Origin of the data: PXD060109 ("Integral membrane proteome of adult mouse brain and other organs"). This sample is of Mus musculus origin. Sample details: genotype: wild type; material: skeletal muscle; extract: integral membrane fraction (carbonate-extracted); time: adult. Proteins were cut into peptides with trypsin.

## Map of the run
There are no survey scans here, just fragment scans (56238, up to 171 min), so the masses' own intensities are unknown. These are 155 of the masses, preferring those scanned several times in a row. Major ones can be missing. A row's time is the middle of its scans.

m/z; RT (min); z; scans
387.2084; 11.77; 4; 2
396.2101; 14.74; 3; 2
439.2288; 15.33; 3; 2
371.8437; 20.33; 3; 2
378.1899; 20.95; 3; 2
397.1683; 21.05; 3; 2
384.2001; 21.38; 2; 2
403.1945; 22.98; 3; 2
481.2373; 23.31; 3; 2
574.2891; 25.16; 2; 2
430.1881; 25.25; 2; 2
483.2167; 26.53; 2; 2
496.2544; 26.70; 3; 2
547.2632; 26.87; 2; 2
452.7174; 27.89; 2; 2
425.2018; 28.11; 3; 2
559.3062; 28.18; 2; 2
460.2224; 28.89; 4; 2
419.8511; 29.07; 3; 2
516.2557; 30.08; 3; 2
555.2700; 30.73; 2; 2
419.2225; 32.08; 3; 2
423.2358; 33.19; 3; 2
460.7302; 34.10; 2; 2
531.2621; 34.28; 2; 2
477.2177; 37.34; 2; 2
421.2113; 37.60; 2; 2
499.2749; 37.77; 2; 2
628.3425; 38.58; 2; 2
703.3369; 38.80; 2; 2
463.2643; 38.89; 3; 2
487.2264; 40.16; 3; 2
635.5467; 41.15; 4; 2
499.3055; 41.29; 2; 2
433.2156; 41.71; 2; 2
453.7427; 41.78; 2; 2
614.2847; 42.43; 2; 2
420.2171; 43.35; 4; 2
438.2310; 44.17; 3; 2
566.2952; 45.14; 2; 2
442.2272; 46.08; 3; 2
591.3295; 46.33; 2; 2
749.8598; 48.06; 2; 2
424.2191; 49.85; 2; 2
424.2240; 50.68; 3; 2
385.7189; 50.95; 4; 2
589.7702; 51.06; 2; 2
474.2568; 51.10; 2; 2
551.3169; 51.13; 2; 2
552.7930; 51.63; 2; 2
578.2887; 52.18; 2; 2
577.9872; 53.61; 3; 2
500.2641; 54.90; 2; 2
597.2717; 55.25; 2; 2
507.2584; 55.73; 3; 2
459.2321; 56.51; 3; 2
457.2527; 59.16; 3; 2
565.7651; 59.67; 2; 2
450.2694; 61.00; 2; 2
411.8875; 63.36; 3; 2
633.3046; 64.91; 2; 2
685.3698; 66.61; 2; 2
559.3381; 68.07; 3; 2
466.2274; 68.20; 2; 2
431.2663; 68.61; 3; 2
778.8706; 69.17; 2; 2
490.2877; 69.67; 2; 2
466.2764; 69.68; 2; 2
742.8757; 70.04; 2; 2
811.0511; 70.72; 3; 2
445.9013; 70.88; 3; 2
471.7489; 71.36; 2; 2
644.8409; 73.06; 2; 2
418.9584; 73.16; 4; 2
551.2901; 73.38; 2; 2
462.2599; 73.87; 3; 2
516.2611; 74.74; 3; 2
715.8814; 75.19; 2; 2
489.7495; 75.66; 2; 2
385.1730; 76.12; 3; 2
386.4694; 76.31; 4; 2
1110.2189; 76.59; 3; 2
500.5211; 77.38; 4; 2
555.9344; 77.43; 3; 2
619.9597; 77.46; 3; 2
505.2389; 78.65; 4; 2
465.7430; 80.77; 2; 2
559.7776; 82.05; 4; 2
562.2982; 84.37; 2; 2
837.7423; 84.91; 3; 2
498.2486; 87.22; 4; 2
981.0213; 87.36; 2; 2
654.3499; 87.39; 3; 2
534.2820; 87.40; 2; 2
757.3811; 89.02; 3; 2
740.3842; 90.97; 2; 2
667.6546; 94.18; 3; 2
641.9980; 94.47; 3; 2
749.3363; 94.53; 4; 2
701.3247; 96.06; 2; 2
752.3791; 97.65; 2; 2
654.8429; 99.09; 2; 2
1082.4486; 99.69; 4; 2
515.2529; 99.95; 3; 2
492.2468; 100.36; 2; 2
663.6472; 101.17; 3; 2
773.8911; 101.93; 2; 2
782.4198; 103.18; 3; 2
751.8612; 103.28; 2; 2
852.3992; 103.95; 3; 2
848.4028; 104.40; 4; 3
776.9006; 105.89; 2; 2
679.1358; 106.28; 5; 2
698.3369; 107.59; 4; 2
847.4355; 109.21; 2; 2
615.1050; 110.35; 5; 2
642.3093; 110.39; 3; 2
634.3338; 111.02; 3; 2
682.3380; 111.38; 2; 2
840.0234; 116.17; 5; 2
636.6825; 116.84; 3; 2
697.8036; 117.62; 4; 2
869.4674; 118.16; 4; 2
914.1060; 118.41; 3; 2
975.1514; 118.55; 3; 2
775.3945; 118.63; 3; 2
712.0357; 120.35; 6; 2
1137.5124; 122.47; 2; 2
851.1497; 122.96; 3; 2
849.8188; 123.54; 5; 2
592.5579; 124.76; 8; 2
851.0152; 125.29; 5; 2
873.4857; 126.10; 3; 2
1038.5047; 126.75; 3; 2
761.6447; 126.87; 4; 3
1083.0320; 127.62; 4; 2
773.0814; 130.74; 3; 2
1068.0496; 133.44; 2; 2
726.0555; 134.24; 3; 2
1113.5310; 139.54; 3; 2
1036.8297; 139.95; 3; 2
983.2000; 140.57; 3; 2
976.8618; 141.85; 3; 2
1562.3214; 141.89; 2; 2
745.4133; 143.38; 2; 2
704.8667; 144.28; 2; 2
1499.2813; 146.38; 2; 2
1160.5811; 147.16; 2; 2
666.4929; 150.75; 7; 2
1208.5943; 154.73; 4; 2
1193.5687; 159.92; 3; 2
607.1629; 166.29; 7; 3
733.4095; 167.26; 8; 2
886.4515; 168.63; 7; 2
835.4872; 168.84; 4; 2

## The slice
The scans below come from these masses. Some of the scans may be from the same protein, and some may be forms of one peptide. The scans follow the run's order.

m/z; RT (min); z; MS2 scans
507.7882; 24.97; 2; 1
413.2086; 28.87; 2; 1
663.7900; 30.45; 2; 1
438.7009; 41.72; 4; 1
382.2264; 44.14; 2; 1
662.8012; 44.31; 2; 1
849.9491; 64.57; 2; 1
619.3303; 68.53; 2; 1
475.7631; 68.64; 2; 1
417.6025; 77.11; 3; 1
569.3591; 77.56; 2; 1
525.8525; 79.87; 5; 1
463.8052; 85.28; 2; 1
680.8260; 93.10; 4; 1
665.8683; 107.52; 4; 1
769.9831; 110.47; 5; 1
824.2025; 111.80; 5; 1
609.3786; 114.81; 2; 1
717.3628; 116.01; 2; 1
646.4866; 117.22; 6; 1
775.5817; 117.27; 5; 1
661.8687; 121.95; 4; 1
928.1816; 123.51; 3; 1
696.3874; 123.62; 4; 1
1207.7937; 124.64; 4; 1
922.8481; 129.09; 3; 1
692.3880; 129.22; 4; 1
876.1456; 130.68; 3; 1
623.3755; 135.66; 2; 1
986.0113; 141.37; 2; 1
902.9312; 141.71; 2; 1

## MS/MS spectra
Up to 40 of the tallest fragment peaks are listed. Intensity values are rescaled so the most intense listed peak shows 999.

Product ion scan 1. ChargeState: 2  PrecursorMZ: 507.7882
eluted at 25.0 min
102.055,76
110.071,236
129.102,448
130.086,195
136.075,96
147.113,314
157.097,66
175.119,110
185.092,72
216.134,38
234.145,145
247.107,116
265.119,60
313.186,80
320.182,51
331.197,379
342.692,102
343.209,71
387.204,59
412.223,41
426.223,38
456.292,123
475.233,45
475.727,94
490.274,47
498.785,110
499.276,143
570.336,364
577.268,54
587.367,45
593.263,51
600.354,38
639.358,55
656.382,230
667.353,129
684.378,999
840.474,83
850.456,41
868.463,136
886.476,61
ID: RSVLNNPSK, 0.99
Fragment ions: 129.102 [y(1)-18], 130.086 [y(1)-17], 147.113 [y(1)], 157.097 [int(PS-28)], 185.092 [int(PS)], 216.134 [y(2)-18], 234.145 [y(2)], 313.186 [y(3)-18], 331.197 [y(3)], 342.692 [b(6)^2], 343.209 [b(3)], 426.223 [b(8)-17^2], 456.292 [b(4)], 498.785 [precursor-18^2], 499.276 [precursor-17^2], 570.336 [b(5)], 656.382 [a(6)], 667.353 [b(6)-17], 684.378 [b(6)], 850.456 [b(8)-18], 868.463 [b(8)]

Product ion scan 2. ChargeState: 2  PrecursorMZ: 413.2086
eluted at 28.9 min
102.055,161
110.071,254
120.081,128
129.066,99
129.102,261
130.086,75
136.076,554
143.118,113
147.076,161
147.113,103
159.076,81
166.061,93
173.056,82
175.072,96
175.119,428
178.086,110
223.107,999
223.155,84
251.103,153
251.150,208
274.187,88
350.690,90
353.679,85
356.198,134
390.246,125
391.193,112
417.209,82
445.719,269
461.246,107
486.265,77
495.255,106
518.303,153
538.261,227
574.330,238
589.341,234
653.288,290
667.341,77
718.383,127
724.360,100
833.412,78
ID: TGTT[+27.9949]VYR, 0.25 / TGT[+27.9949]TVYR, 0.25 / anything else, 0.50
Fragment ions, taking the likeliest candidate: 136.076 [immonium Y], 159.076 [b(2)], 175.119 [y(1)], 353.679 [y(6)-18^2], 667.341 [y(5)], 724.360 [y(6)]

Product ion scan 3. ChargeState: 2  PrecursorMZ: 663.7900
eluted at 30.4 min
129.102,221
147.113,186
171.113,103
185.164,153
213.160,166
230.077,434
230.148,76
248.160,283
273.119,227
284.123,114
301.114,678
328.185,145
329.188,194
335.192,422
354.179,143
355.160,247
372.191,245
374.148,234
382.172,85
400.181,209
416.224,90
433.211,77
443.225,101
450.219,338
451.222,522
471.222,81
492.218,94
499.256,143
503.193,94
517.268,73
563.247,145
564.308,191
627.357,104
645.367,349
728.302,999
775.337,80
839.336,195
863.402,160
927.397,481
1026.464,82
ID: GGDAVAQPQEHAM[+15.9949], 0.99
Fragment ions: 230.077 [b(3)], 273.119 [a(4)], 301.114 [b(4)], 354.179 [int(QPQ)], 355.160 [int(PQE)], 374.148 [y(3)], 382.172 [b(5)-18], 400.181 [b(5)], 443.225 [a(6)], 471.222 [b(6)], 492.218 [int(PQEH)], 503.193 [y(4)], 728.302 [y(6)], 839.336 [y(7)-17], 863.402 [y(8)-64], 927.397 [y(8)], 1026.464 [y(9)]

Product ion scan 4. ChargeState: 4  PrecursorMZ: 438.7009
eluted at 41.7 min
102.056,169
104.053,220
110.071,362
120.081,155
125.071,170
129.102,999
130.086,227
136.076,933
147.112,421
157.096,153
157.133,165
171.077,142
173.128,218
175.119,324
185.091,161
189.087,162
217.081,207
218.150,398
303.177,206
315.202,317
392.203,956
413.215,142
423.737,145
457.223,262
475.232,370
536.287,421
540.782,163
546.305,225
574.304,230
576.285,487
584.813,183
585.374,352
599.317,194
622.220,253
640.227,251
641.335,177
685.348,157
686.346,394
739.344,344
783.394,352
ID: DQHN[+0.9840]GSLTDPSSVHEK, 0.80 / anything else, 0.20
Fragment ions: 102.056 [immonium E], 110.071 [immonium H], 129.102 [y(1)-18], 130.086 [y(1)-17], 147.112 [y(1)], 392.203 [y(7)^2], 413.215 [y(3)], 599.317 [y(5)], 622.220 [b(6)-18], 640.227 [b(6)], 686.346 [y(6)], 783.394 [y(7)]

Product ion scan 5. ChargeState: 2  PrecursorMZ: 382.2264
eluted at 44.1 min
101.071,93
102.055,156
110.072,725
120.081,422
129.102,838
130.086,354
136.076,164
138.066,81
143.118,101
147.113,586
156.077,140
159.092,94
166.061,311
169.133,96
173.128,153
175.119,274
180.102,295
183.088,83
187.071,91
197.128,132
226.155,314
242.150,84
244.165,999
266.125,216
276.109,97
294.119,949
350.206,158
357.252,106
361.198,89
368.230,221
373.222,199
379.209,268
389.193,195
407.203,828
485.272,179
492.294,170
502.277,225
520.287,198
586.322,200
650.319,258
ID: ATHPLPK, 0.25 / anything else, 0.75
Fragment ions: 110.072 [immonium H], 129.102 [y(1)-18], 130.086 [y(1)-17], 147.113 [y(1)], 226.155 [y(2)-18], 244.165 [y(2)], 357.252 [y(3)], 373.222 [precursor-18^2], 379.209 [a(4)], 389.193 [b(4)-18], 407.203 [b(4)], 492.294 [a(5)], 502.277 [b(5)-18], 520.287 [b(5)]

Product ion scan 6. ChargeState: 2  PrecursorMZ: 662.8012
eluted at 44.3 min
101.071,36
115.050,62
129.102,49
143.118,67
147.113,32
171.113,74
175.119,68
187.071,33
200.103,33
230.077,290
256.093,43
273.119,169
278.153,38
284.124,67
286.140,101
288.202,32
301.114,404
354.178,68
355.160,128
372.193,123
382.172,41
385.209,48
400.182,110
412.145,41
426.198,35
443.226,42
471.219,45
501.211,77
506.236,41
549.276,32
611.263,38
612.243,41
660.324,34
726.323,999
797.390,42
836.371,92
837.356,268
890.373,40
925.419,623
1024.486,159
Relative to scan 3, this peptide measures about 1.98 Da lighter. Shared peaks include scan 3's b(3), b(4), b(5) and b(6). Shifted by that mass: that scan's y(4) to 501.211, y(6) to 726.323, y(8) to 925.419, y(9) to 1024.486.
ID: GGDAVAQPQE[+14.0157]HAM, 0.85 / anything else, 0.15
Fragment ions: 101.071 [immonium Q], 115.050 [b(2)], 143.118 [int(AV-28)], 171.113 [int(AV)], 187.071 [int(DA)], 200.103 [int(AQ)], 230.077 [b(3)], 273.119 [a(4)], 286.140 [int(DAV)], 301.114 [b(4)], 354.178 [int(QPQ)], 382.172 [b(5)-18], 400.182 [b(5)], 443.226 [a(6)], 471.219 [b(6)], 501.211 [y(4)], 506.236 [int(PQE[+14.0157]H)], 611.263 [y(5)-18], 612.243 [y(5)-17], 726.323 [y(6)], 836.371 [y(7)-18], 837.356 [y(7)-17], 925.419 [y(8)], 1024.486 [y(9)]

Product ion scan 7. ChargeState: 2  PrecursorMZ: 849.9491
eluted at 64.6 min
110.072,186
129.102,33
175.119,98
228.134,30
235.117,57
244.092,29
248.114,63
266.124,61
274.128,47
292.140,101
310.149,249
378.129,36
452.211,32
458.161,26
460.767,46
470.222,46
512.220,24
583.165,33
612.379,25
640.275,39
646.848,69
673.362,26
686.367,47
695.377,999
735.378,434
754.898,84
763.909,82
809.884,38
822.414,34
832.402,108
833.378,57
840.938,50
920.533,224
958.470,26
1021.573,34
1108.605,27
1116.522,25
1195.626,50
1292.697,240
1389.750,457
ID: ATHPPSSTPPNPLLNR, 0.99
Fragment ions: 110.072 [immonium H], 175.119 [y(1)], 228.134 [int(LN)], 235.117 [int(HP)], 292.140 [b(3)-18], 310.149 [b(3)], 460.767 [y(8)^2], 470.222 [int(PPSST)], 612.379 [y(5)], 646.848 [y(12)^2], 686.367 [y(13)-18^2], 695.377 [y(13)^2], 754.898 [y(14)-18^2], 763.909 [y(14)^2], 840.938 [precursor-18^2], 920.533 [y(8)], 1021.573 [y(9)], 1108.605 [y(10)], 1195.626 [y(11)], 1292.697 [y(12)], 1389.750 [y(13)]

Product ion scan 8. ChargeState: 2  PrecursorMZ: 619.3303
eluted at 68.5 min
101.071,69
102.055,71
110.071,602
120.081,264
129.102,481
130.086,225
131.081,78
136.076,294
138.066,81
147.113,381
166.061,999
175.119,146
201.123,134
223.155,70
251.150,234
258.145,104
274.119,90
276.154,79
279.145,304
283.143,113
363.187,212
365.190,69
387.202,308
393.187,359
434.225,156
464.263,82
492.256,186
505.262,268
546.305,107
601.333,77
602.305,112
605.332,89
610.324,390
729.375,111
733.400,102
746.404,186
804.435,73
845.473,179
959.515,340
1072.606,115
ID: [+27.9949]-HLNVQIAASEK, 0.90
Fragment ions: 101.071 [immonium Q], 102.055 [immonium E], 110.071 [immonium H], 129.102 [y(1)-18], 130.086 [y(1)-17], 138.066 [a(1)], 147.113 [y(1)], 166.061 [b(1)], 251.150 [a(2)], 258.145 [y(2)-18], 276.154 [y(2)], 279.145 [b(2)], 363.187 [y(3)], 365.190 [a(3)], 393.187 [b(3)], 434.225 [y(4)], 464.263 [a(4)], 492.256 [b(4)], 505.262 [y(5)], 602.305 [b(5)-18], 610.324 [precursor-18^2], 729.375 [y(7)-17], 733.400 [b(6)], 746.404 [y(7)], 804.435 [b(7)], 845.473 [y(8)], 959.515 [y(9)], 1072.606 [y(10)]

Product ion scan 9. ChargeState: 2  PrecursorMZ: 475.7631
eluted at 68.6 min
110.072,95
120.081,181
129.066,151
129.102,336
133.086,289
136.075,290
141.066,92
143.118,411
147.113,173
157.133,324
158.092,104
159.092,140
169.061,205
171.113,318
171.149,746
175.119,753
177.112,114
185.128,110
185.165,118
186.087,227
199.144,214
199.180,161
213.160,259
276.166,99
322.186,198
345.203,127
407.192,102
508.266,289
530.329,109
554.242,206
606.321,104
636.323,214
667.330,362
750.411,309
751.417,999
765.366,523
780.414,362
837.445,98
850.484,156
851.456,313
ID: VAIIES[+27.9949]YK, 0.85 / anything else, 0.15
Fragment ions: 129.102 [y(1)-18], 136.075 [immonium Y], 143.118 [a(2)], 147.113 [y(1)], 171.113 [b(2)], 407.192 [y(3)-18], 554.242 [y(4)], 667.330 [y(5)], 780.414 [y(6)], 851.456 [y(7)]

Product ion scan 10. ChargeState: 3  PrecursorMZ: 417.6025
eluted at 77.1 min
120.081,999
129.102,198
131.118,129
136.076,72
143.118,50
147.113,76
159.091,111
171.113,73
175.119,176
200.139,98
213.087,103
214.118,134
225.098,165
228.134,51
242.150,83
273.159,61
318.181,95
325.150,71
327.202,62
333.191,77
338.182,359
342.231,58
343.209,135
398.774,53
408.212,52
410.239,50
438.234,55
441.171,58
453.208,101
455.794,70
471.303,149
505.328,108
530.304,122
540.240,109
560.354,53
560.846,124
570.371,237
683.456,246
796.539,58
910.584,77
ID: LQVNILVKPAR, 0.99
Fragment ions: 175.119 [y(1)], 242.150 [b(2)], 327.202 [int(VNI)], 342.231 [y(6)^2], 343.209 [y(3)], 398.774 [y(7)^2], 438.234 [b(4)-17], 455.794 [y(8)^2], 471.303 [y(4)], 505.328 [y(9)^2], 560.846 [y(10)-17^2], 570.371 [y(5)], 683.456 [y(6)], 796.539 [y(7)], 910.584 [y(8)]

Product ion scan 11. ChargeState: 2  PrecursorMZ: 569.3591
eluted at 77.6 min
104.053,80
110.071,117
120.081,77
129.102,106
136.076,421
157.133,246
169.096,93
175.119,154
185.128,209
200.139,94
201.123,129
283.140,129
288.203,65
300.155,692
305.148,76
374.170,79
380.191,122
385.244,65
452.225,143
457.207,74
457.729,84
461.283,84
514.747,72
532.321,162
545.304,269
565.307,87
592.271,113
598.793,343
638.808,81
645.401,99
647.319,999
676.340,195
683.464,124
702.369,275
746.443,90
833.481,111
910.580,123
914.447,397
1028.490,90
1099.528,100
Relative to scan 10, this peptide measures about 113.08 Da lighter. Recurring here: that scan's y(1), y(6) and y(8).
ID: QVNILVKPAR, 0.50 / anything else, 0.50
Fragment ions: 175.119 [y(1)], 200.139 [a(2)], 683.464 [y(6)], 910.580 [y(8)]

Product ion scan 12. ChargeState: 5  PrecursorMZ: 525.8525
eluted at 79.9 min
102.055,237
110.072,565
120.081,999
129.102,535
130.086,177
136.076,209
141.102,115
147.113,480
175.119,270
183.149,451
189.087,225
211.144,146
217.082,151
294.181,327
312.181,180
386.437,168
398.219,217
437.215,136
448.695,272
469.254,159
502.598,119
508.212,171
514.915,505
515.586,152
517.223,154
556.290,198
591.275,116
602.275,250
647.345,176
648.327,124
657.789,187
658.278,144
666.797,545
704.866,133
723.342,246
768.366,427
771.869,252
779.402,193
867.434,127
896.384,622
ID: FLHASPDVSEPIEGLHPNEDEHR, 0.99
Fragment ions: 102.055 [immonium E], 110.072 [immonium H], 120.081 [immonium F], 175.119 [y(1)], 183.149 [int(PI-28)], 189.087 [int(SE-28)], 211.144 [int(PI)], 217.082 [int(SE)], 312.181 [y(2)], 398.219 [b(3)], 437.215 [int(EGLH)], 448.695 [y(7)^2], 469.254 [b(4)], 514.915 [y(13)^3], 517.223 [y(8)^2], 556.290 [b(5)], 602.275 [y(10)^2], 657.789 [y(11)-18^2], 658.278 [y(11)-17^2], 666.797 [y(11)^2], 723.342 [y(12)^2], 768.366 [b(7)], 771.869 [y(13)^2], 867.434 [b(8)], 896.384 [y(7)]

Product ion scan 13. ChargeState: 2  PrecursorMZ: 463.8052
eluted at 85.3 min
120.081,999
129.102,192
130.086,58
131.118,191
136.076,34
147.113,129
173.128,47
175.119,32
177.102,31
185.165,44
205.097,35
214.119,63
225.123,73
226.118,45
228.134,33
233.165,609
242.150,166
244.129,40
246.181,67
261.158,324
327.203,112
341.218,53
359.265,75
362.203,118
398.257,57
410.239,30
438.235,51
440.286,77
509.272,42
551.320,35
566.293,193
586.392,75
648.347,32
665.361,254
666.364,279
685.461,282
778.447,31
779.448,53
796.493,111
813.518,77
Compared with scan 10, the neutral mass is about 324.19 Da lighter. Shared peaks include scan 10's b(2). Moved by the same mass: scan 10's y(4) to 147.113 (y(1) here), y(5) to 246.181 (y(2) here), y(6) to 359.265 (y(3) here), y(8) to 586.392 (y(5) here).
ID: LQVNILVK, 0.99
Fragment ions: 129.102 [y(1)-18], 130.086 [y(1)-17], 147.113 [y(1)], 225.123 [b(2)-17], 242.150 [b(2)], 246.181 [y(2)], 327.203 [int(VNI)], 341.218 [b(3)], 359.265 [y(3)], 438.235 [b(4)-17], 440.286 [int(VNIL)], 551.320 [b(5)-17], 586.392 [y(5)], 685.461 [y(6)], 796.493 [y(7)-17], 813.518 [y(7)]

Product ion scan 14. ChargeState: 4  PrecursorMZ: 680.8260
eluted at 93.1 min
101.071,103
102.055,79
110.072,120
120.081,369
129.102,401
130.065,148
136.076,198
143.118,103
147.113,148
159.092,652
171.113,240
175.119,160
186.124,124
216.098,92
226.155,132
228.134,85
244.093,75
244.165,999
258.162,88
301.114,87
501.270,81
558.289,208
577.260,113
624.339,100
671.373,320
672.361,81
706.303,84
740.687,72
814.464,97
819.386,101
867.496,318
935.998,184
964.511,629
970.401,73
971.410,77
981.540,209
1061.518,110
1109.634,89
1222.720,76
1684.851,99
ID: unknown
A peptide near this m/z would explain some peaks: IGGGEYIELKNPVIAQDPK (3+, m/z 681.04): 147.113 [y(1)], 171.113 [b(2)], 228.134 [b(3)], 244.165 [y(2)], 558.289 [y(5)], 577.260 [b(6)], 671.373 [y(6)], 819.386 [b(8)], 867.496 [y(8)], 981.540 [y(9)], 1109.634 [y(10)], 1222.720 [y(11)]

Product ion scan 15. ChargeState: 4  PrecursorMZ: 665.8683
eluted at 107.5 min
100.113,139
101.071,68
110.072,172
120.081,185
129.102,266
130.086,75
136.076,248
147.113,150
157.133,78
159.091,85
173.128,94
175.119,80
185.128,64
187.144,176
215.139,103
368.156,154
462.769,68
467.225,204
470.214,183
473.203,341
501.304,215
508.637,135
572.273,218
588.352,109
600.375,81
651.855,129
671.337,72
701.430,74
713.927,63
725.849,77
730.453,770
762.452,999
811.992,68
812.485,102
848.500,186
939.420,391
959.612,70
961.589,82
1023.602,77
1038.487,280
ID: TEHVPPYDVVPSM[+15.9949]RPIILVGPSLK, 0.90
Fragment ions: 110.072 [immonium H], 129.102 [y(1)-18], 130.086 [y(1)-17], 136.076 [immonium Y], 147.113 [y(1)], 368.156 [b(3)], 467.225 [b(4)], 470.214 [b(8)^2], 473.203 [int(PPYD)], 501.304 [y(5)], 508.637 [y(14)^3], 572.273 [int(PPYDV)], 600.375 [y(6)], 671.337 [int(PPYDVV)], 713.927 [y(13)^2], 730.453 [y(14)-64^2], 762.452 [y(14)^2], 811.992 [y(15)^2], 939.420 [b(8)], 1038.487 [b(9)]

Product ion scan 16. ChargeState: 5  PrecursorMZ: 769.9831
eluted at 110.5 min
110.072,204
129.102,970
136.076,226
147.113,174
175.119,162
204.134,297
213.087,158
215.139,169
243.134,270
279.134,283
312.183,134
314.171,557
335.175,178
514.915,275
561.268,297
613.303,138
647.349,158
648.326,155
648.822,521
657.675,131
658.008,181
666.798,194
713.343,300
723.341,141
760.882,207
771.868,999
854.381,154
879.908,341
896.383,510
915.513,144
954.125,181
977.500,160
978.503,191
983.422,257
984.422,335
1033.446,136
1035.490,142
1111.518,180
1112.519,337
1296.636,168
Relative to scan 12, the neutral mass is about 1220.65 Da heavier. Shared peaks include that scan's y(1), y(7), y(11)^2, y(12)^2, y(13)^2 and y(13)^3.
ID: EGKPVYISLPHFLHASPDVSEPIEGLHPNEDEHR, 0.90
Fragment ions: 110.072 [immonium H], 136.076 [immonium Y], 175.119 [y(1)], 514.915 [y(13)^3], 647.349 [int(PIEGLH)], 666.798 [y(11)^2], 723.341 [y(12)^2], 771.868 [y(13)^2], 879.908 [y(15)^2], 896.383 [y(7)], 1033.446 [y(8)], 1035.490 [y(18)^2]

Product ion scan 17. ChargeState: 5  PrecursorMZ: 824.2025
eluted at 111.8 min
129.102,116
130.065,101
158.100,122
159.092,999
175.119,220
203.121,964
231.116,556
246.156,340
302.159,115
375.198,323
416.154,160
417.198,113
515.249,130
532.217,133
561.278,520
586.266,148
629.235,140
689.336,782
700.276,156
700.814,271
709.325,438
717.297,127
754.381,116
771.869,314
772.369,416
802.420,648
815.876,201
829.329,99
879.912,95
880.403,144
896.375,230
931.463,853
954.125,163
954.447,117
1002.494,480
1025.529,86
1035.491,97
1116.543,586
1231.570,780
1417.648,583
ID: C[+39.9949]KEGKPVYISLPHFLHASPDVSEPIEGLHPNEDEHR, 0.35 / anything else, 0.65
Fragment ions: 175.119 [y(1)], 586.266 [b(5)], 771.869 [y(13)^2], 772.369 [y(13)^2 isotope], 879.912 [y(15)^2], 896.375 [y(7)], 1035.491 [y(18)^2]

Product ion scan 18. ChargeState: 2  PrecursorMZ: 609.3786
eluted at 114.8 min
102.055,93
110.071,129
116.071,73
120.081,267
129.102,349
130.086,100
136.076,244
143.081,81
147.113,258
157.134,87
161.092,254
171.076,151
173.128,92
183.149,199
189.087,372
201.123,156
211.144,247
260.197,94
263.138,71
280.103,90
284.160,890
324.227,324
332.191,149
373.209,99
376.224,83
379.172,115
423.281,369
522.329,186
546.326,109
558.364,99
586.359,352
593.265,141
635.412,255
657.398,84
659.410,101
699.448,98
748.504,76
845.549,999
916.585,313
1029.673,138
ID: TSLAPIIVYIK, 0.99
Fragment ions: 129.102 [y(1)-18], 130.086 [y(1)-17], 136.076 [immonium Y], 147.113 [y(1)], 161.092 [a(2)], 171.076 [b(2)-18], 173.128 [int(SL-28)], 183.149 [int(PI-28)], 189.087 [b(2)], 201.123 [int(SL)], 211.144 [int(PI)], 260.197 [y(2)], 263.138 [int(VY)], 284.160 [b(3)-18], 324.227 [int(PII)], 373.209 [b(4)], 376.224 [int(IVY)], 423.281 [y(7)^2], 522.329 [y(4)], 586.359 [int(PIIVY)], 635.412 [y(5)], 699.448 [int(PIIVYI)], 748.504 [y(6)], 845.549 [y(7)], 916.585 [y(8)], 1029.673 [y(9)]

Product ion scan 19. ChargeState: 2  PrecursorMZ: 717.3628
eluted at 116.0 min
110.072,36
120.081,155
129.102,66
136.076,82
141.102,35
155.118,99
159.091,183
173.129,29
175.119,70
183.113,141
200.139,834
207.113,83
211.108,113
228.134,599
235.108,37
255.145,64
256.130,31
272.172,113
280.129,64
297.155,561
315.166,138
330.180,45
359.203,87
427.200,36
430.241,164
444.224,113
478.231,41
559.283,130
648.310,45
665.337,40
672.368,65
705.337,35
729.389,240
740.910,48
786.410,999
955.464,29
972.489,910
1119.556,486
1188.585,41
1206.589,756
ID: NLSFWGGLEASPR, 0.99
Fragment ions: 120.081 [immonium F], 159.091 [immonium W], 175.119 [y(1)], 200.139 [a(2)], 207.113 [int(SF-28)], 211.108 [b(2)-17], 228.134 [b(2)], 235.108 [int(SF)], 255.145 [y(2)-17], 256.130 [int(ASP)], 272.172 [y(2)], 297.155 [b(3)-18], 315.166 [b(3)], 359.203 [y(3)], 430.241 [y(4)], 444.224 [b(4)-18], 478.231 [y(9)-17^2], 559.283 [y(5)], 648.310 [b(5)], 672.368 [y(6)], 705.337 [b(6)], 729.389 [y(7)], 786.410 [y(8)], 955.464 [y(9)-17], 972.489 [y(9)], 1119.556 [y(10)], 1188.585 [y(11)-18], 1206.589 [y(11)]

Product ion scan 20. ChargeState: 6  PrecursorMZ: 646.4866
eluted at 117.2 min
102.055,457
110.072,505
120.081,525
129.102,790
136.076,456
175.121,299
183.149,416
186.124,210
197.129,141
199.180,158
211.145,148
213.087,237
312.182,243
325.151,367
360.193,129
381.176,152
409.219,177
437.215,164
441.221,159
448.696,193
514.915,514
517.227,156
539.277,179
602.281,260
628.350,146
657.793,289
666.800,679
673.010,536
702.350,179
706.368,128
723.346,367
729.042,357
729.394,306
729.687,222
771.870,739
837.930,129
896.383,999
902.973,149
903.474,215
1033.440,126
ID: [+27.9949]-EGKPVYISLPHFLHASPDVSEPIEGLHPNEDEHR, 0.30 / EGK[+27.9949]PVYISLPHFLHASPDVSEPIEGLHPNEDEHR, 0.10 / anything else, 0.60
Fragment ions, taking the likeliest candidate: 102.055 [immonium E], 110.072 [immonium H], 120.081 [immonium F], 136.076 [immonium Y], 175.121 [y(1)], 183.149 [int(LP-28)], 186.124 [int(GK)], 197.129 [int(PV)], 211.145 [int(LP)], 213.087 [int(PD)], 312.182 [y(2)], 325.151 [b(3)-18], 360.193 [int(PVY)], 409.219 [int(LHAS)], 437.215 [int(EGLH)], 441.221 [y(3)], 448.696 [y(7)^2], 514.915 [y(13)^3], 517.227 [y(8)^2], 539.277 [b(5)], 602.281 [y(10)^2], 657.793 [y(11)-18^2], 666.800 [y(11)^2], 673.010 [b(18)^3], 702.350 [b(6)], 723.346 [y(12)^2], 771.870 [y(13)^2], 896.383 [y(7)], 902.973 [b(16)^2], 903.474 [b(16)^2 isotope], 1033.440 [y(8)]

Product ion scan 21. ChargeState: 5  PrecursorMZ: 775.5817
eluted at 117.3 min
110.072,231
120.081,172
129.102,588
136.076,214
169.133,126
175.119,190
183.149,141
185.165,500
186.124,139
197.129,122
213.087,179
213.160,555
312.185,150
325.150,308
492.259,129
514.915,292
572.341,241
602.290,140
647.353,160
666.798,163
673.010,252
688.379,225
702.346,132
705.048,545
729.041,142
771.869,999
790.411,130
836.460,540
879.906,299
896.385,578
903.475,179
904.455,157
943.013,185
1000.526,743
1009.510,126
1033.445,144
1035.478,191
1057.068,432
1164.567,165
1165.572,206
ID: EGK[+27.9949]PVYISLPHFLHASPDVSEPIEGLHPNEDEHR, 0.20 / [+27.9949]-EGKPVYISLPHFLHASPDVSEPIEGLHPNEDEHR, 0.10 / anything else, 0.70
Fragment ions, taking the likeliest candidate: 110.072 [immonium H], 120.081 [immonium F], 136.076 [immonium Y], 175.119 [y(1)], 325.150 [b(3)-18], 514.915 [y(13)^3], 647.353 [int(PIEGLH)], 666.798 [y(11)^2], 673.010 [b(18)^3], 702.346 [b(6)], 771.869 [y(13)^2], 879.906 [y(15)^2], 896.385 [y(7)], 1033.445 [y(8)], 1035.478 [y(18)^2]

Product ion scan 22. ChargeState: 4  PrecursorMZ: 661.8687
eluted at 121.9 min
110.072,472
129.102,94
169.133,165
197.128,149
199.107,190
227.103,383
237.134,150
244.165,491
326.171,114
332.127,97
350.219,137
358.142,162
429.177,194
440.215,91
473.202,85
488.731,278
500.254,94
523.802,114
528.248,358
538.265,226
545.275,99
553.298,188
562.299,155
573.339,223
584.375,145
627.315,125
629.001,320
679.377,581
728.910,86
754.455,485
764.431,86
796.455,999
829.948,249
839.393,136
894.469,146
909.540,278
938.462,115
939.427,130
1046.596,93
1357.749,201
ID: TEHVPPYDVVPSMRPIILVGPSLK, 0.60 / anything else, 0.40
Fragment ions: 110.072 [immonium H], 129.102 [y(1)-18], 754.455 [y(14)^2], 939.427 [b(8)]

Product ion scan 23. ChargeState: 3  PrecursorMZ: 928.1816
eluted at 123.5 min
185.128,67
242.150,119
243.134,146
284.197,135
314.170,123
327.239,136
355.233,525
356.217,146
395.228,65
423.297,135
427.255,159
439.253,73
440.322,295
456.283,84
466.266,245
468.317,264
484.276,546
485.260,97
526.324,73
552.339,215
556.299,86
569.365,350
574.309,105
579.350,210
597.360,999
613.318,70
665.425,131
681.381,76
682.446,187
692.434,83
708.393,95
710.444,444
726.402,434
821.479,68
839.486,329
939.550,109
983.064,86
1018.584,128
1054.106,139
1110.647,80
ID: TM[+15.9949]ATAALAASPAPVSNLQVQVLTSLRR, 0.60 / anything else, 0.40
Fragment ions: 939.550 [y(17)^2], 983.064 [y(18)^2], 1018.584 [y(19)^2], 1054.106 [y(20)^2], 1110.647 [y(21)^2]

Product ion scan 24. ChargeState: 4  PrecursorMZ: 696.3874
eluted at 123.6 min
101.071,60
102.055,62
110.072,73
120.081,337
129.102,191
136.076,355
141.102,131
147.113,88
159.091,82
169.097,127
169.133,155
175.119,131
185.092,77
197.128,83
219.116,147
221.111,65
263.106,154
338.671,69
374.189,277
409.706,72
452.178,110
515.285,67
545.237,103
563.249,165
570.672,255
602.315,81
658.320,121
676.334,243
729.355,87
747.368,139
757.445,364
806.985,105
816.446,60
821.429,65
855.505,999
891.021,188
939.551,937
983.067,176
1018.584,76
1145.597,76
ID: TM[+15.9949]ATAALAASPAPVSNLQVQVLTSLRR, 0.90
Fragment ions: 101.071 [immonium Q], 141.102 [int(PA-28)], 169.097 [int(PA)], 169.133 [int(PV-28)], 175.119 [y(1)], 185.092 [b(2)-64], 197.128 [int(PV)], 545.237 [b(6)-18], 563.249 [b(6)], 570.672 [y(15)^3], 658.320 [b(7)-18], 676.334 [b(7)], 729.355 [b(8)-18], 747.368 [b(8)], 757.445 [y(13)^2], 806.985 [y(14)^2], 855.505 [y(15)^2], 891.021 [y(16)^2], 939.551 [y(17)^2], 983.067 [y(18)^2], 1018.584 [y(19)^2]

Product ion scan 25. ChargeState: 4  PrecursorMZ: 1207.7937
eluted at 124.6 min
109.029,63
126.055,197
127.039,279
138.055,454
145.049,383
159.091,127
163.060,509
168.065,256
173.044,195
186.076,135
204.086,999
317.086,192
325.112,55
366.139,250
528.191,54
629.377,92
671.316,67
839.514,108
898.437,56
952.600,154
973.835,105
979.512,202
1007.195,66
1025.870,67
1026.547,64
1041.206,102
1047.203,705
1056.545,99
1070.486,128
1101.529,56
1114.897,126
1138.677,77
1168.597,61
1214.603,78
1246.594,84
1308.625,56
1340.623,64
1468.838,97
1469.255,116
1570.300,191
ID: no peptide assigned

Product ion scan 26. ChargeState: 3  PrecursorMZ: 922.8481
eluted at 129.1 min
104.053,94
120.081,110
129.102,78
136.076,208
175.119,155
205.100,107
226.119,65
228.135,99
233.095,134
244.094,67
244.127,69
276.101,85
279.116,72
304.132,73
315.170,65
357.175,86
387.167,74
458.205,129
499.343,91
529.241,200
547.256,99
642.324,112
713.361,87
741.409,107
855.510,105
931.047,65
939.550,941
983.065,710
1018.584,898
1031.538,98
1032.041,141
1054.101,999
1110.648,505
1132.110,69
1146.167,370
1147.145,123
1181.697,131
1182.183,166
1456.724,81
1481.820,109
Compared with scan 24, the neutral mass is about 16.00 Da lighter. The peaks in common include that scan's y(1), y(15)^2, y(17)^2, y(18)^2 and y(19)^2. Moved by the same mass: scan 24's b(6) to 547.256.
ID: TMATAALAASPAPVSNLQVQVLTSLRR, 0.90
Fragment ions: 104.053 [immonium M], 175.119 [y(1)], 205.100 [a(2)], 226.119 [int(ATA-18)], 228.135 [int(NL)], 233.095 [b(2)], 244.127 [int(ATA)], 304.132 [b(3)], 387.167 [b(4)-18], 458.205 [b(5)-18], 529.241 [b(6)-18], 547.256 [b(6)], 642.324 [b(7)-18], 713.361 [b(8)-18], 855.510 [y(15)^2], 931.047 [y(17)-17^2], 939.550 [y(17)^2], 983.065 [y(18)^2], 1018.584 [y(19)^2], 1054.101 [y(20)^2], 1110.648 [y(21)^2], 1146.167 [y(22)^2], 1181.697 [y(23)^2]

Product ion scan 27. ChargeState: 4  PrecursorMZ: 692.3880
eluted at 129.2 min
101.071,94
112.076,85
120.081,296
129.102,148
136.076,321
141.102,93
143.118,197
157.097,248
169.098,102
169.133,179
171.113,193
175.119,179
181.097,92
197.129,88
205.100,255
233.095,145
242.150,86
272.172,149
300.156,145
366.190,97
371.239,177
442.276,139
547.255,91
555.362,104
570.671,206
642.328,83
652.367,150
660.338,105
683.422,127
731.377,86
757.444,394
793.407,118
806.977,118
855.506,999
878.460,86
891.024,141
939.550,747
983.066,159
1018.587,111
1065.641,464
Same neutral mass as scan 26, at another charge and at about the same time. The peaks in common include scan 26's b(2), b(6), y(1), y(15)^2, y(17)^2, y(18)^2 and y(19)^2.
ID: TMATAALAASPAPVSNLQVQVLTSLRR, 0.90
Fragment ions: 101.071 [immonium Q], 141.102 [int(PA-28)], 169.098 [int(PA)], 169.133 [int(PV-28)], 175.119 [y(1)], 197.129 [int(PV)], 205.100 [a(2)], 233.095 [b(2)], 242.150 [int(LQ)], 547.255 [b(6)], 570.671 [y(15)^3], 642.328 [b(7)-18], 660.338 [b(7)], 731.377 [b(8)], 757.444 [y(13)^2], 806.977 [y(14)^2], 855.506 [y(15)^2], 891.024 [y(16)^2], 939.550 [y(17)^2], 983.066 [y(18)^2], 1018.587 [y(19)^2]

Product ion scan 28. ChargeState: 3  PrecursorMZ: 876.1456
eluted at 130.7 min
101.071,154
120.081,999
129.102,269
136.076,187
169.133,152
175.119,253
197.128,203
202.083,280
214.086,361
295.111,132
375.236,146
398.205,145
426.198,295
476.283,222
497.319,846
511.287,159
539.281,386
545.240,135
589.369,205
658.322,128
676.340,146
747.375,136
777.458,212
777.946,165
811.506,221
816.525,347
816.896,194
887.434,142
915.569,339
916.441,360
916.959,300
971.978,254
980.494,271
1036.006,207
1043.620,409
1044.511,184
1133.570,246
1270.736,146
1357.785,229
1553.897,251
Relative to scan 24, the neutral mass is about 156.11 Da lighter. Shared peaks include scan 24's b(7), b(8) and y(1). Shifted by that mass, divided by the ion's charge: that scan's y(15)^2 to 777.458 (y(14)^2 here).
ID: TM[+15.9949]ATAALAASPAPVSNLQVQVLTSLR, 0.90
Fragment ions: 101.071 [immonium Q], 175.119 [y(1)], 375.236 [y(3)], 398.205 [int(PVSN)], 476.283 [y(4)], 511.287 [int(PVSNL)], 545.240 [b(6)-18], 589.369 [y(5)], 658.322 [b(7)-18], 676.340 [b(7)], 747.375 [b(8)], 777.458 [y(14)^2], 887.434 [b(10)-18], 915.569 [y(8)], 1043.620 [y(9)], 1270.736 [y(11)], 1357.785 [y(12)], 1553.897 [y(14)]

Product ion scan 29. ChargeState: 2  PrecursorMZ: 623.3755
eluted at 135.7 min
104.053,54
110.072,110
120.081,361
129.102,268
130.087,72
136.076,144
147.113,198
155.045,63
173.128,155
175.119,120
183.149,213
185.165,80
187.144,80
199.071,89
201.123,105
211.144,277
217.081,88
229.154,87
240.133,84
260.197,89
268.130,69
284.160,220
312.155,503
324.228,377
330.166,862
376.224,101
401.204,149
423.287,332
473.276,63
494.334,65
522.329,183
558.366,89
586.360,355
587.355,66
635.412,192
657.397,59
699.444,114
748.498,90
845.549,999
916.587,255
Compared with scan 18, this peptide measures about 27.99 Da heavier. Recurring here: scan 18's y(1), y(2), y(4), y(5), y(6), y(7) and y(8). Shifted by that mass: that scan's b(2) to 217.081, b(4) to 401.204.
ID: [+27.9949]-TSLAPIIVYIK, 0.85 / anything else, 0.15
Fragment ions: 129.102 [y(1)-18], 130.087 [y(1)-17], 136.076 [immonium Y], 147.113 [y(1)], 173.128 [int(SL-28)], 183.149 [int(PI-28)], 199.071 [b(2)-18], 201.123 [int(SL)], 211.144 [int(PI)], 217.081 [b(2)], 260.197 [y(2)], 312.155 [b(3)-18], 324.228 [int(PII)], 330.166 [b(3)], 376.224 [int(IVY)], 401.204 [b(4)], 522.329 [y(4)], 586.360 [int(PIIVY)], 635.412 [y(5)], 699.444 [int(PIIVYI)], 748.498 [y(6)], 845.549 [y(7)], 916.587 [y(8)]

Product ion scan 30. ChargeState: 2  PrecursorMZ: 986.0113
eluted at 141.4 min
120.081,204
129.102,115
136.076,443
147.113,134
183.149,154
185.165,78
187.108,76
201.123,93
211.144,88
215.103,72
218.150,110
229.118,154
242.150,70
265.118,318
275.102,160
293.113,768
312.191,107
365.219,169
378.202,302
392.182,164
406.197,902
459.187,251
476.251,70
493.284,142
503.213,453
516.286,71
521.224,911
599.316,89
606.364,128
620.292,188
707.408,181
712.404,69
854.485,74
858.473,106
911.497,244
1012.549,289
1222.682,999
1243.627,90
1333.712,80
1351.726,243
ID: [+27.9949]-TYLDVEPITGFTLQFAK, 0.85 / anything else, 0.15
Fragment ions: 120.081 [immonium F], 129.102 [y(1)-18], 136.076 [immonium Y], 147.113 [y(1)], 183.149 [int(PI-28)], 187.108 [int(DV-28)], 201.123 [y(2)-17], 211.144 [int(PI)], 215.103 [int(DV)], 218.150 [y(2)], 229.118 [int(LD)], 242.150 [int(LQ)], 265.118 [a(2)], 275.102 [b(2)-18], 293.113 [b(2)], 312.191 [int(PIT)], 365.219 [y(3)], 378.202 [a(3)], 392.182 [int(YLD)], 406.197 [b(3)], 476.251 [y(4)-17], 503.213 [b(4)-18], 521.224 [b(4)], 606.364 [y(5)], 620.292 [b(5)], 707.408 [y(6)], 854.485 [y(7)], 911.497 [y(8)], 1012.549 [y(9)], 1222.682 [y(11)], 1333.712 [y(12)-18], 1351.726 [y(12)]

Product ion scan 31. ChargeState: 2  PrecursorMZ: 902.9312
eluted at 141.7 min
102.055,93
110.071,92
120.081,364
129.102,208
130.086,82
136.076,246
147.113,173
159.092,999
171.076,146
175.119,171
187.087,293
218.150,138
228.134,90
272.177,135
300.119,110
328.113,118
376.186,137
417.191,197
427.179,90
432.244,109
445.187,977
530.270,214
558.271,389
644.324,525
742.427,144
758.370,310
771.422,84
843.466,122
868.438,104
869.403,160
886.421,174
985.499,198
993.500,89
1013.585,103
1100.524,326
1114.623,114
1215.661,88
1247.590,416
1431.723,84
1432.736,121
ID: [-17.0265]-QFWIFDVQNPDDVAK, 0.99
Fragment ions: 120.081 [immonium F], 129.102 [y(1)-18], 130.086 [y(1)-17], 147.113 [y(1)], 159.092 [immonium W], 218.150 [y(2)], 228.134 [int(VQ)], 328.113 [int(PDD)], 376.186 [int(IFD)], 417.191 [a(3)], 427.179 [b(3)-18], 432.244 [y(4)], 445.187 [b(3)], 558.271 [b(4)], 644.324 [y(6)], 758.370 [y(7)], 869.403 [y(8)-17], 886.421 [y(8)], 985.499 [y(9)], 1100.524 [y(10)], 1247.590 [y(11)]

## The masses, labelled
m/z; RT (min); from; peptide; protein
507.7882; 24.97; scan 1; RSVLNNPSK; Cacnb1 (or a close relative)
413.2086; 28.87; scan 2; TGTT[+27.9949]VYR (only a guess); Cd36, if the peptide is right
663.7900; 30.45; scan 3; GGDAVAQPQEHAM[+15.9949]; Cacnb1
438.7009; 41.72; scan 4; DQHN[+0.9840]GSLTDPSSVHEK (uncertain); Vmp1, if the peptide is right
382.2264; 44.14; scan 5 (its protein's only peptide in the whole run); ATHPLPK (only a guess); Gatm, if the peptide is right (rests on one peptide)
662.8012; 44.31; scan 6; GGDAVAQPQE[+14.0157]HAM; Cacnb1
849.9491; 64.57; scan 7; ATHPPSSTPPNPLLNR; Cacnb1
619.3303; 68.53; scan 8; [+27.9949]-HLNVQIAASEK; Cacnb1
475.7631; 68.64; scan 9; VAIIES[+27.9949]YK; Cd36
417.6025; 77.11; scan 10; LQVNILVKPAR; Cd36
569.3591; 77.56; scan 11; QVNILVKPAR (uncertain); Cd36, if the peptide is right
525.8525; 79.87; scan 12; FLHASPDVSEPIEGLHPNEDEHR; Cd36
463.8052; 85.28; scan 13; LQVNILVK; Cd36
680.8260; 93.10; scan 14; no label; -
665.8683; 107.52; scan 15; TEHVPPYDVVPSM[+15.9949]RPIILVGPSLK; Cacnb1
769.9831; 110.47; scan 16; EGKPVYISLPHFLHASPDVSEPIEGLHPNEDEHR; Cd36
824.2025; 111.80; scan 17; C[+39.9949]KEGKPVYISLPHFLHASPDVSEPIEGLHPNEDEHR (only a guess); Cd36, if the peptide is right
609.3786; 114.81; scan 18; TSLAPIIVYIK; Cacnb1
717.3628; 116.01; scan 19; NLSFWGGLEASPR; Cacnb1
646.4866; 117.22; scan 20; [+27.9949]-EGKPVYISLPHFLHASPDVSEPIEGLHPNEDEHR (only a guess); Cd36, if the peptide is right
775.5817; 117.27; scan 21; EGK[+27.9949]PVYISLPHFLHASPDVSEPIEGLHPNEDEHR (only a guess); Cd36, if the peptide is right
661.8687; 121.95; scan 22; TEHVPPYDVVPSMRPIILVGPSLK (uncertain); Cacnb1, if the peptide is right
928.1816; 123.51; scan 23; TM[+15.9949]ATAALAASPAPVSNLQVQVLTSLRR (uncertain); Cacnb1, if the peptide is right
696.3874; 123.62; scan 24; TM[+15.9949]ATAALAASPAPVSNLQVQVLTSLRR; Cacnb1
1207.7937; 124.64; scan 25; no label; -
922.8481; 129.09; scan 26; TMATAALAASPAPVSNLQVQVLTSLRR; Cacnb1
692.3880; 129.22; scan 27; TMATAALAASPAPVSNLQVQVLTSLRR; Cacnb1
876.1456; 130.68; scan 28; TM[+15.9949]ATAALAASPAPVSNLQVQVLTSLR; Cacnb1
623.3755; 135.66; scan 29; [+27.9949]-TSLAPIIVYIK; Cacnb1
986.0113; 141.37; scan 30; [+27.9949]-TYLDVEPITGFTLQFAK; Cd36
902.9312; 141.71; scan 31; [-17.0265]-QFWIFDVQNPDDVAK; Cd36

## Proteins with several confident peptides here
- Scans 1, 3, 6, 7, 8, 15, 18, 19, 24, 26, 27, 28 and 29: 9 peptides of Voltage-dependent L-type calcium channel subunit beta-1 (Cacnb1, A2A542). These scans cover residues 215-238, 276-284, 333-343, 364-374 and 409-477 of its 477 residues. 1 of the peptides could also come from a close relative. Scans 22 and 23 may belong here too.
- Scans 9, 10, 12, 13, 16, 30 and 31: 7 peptides of Platelet glycoprotein 4 (Cd36, Q08857). These scans cover residues 64-78, 224-231, 335-385 and 387-397 of its 472 residues. Scans 2, 11, 17, 20 and 21 may belong here too.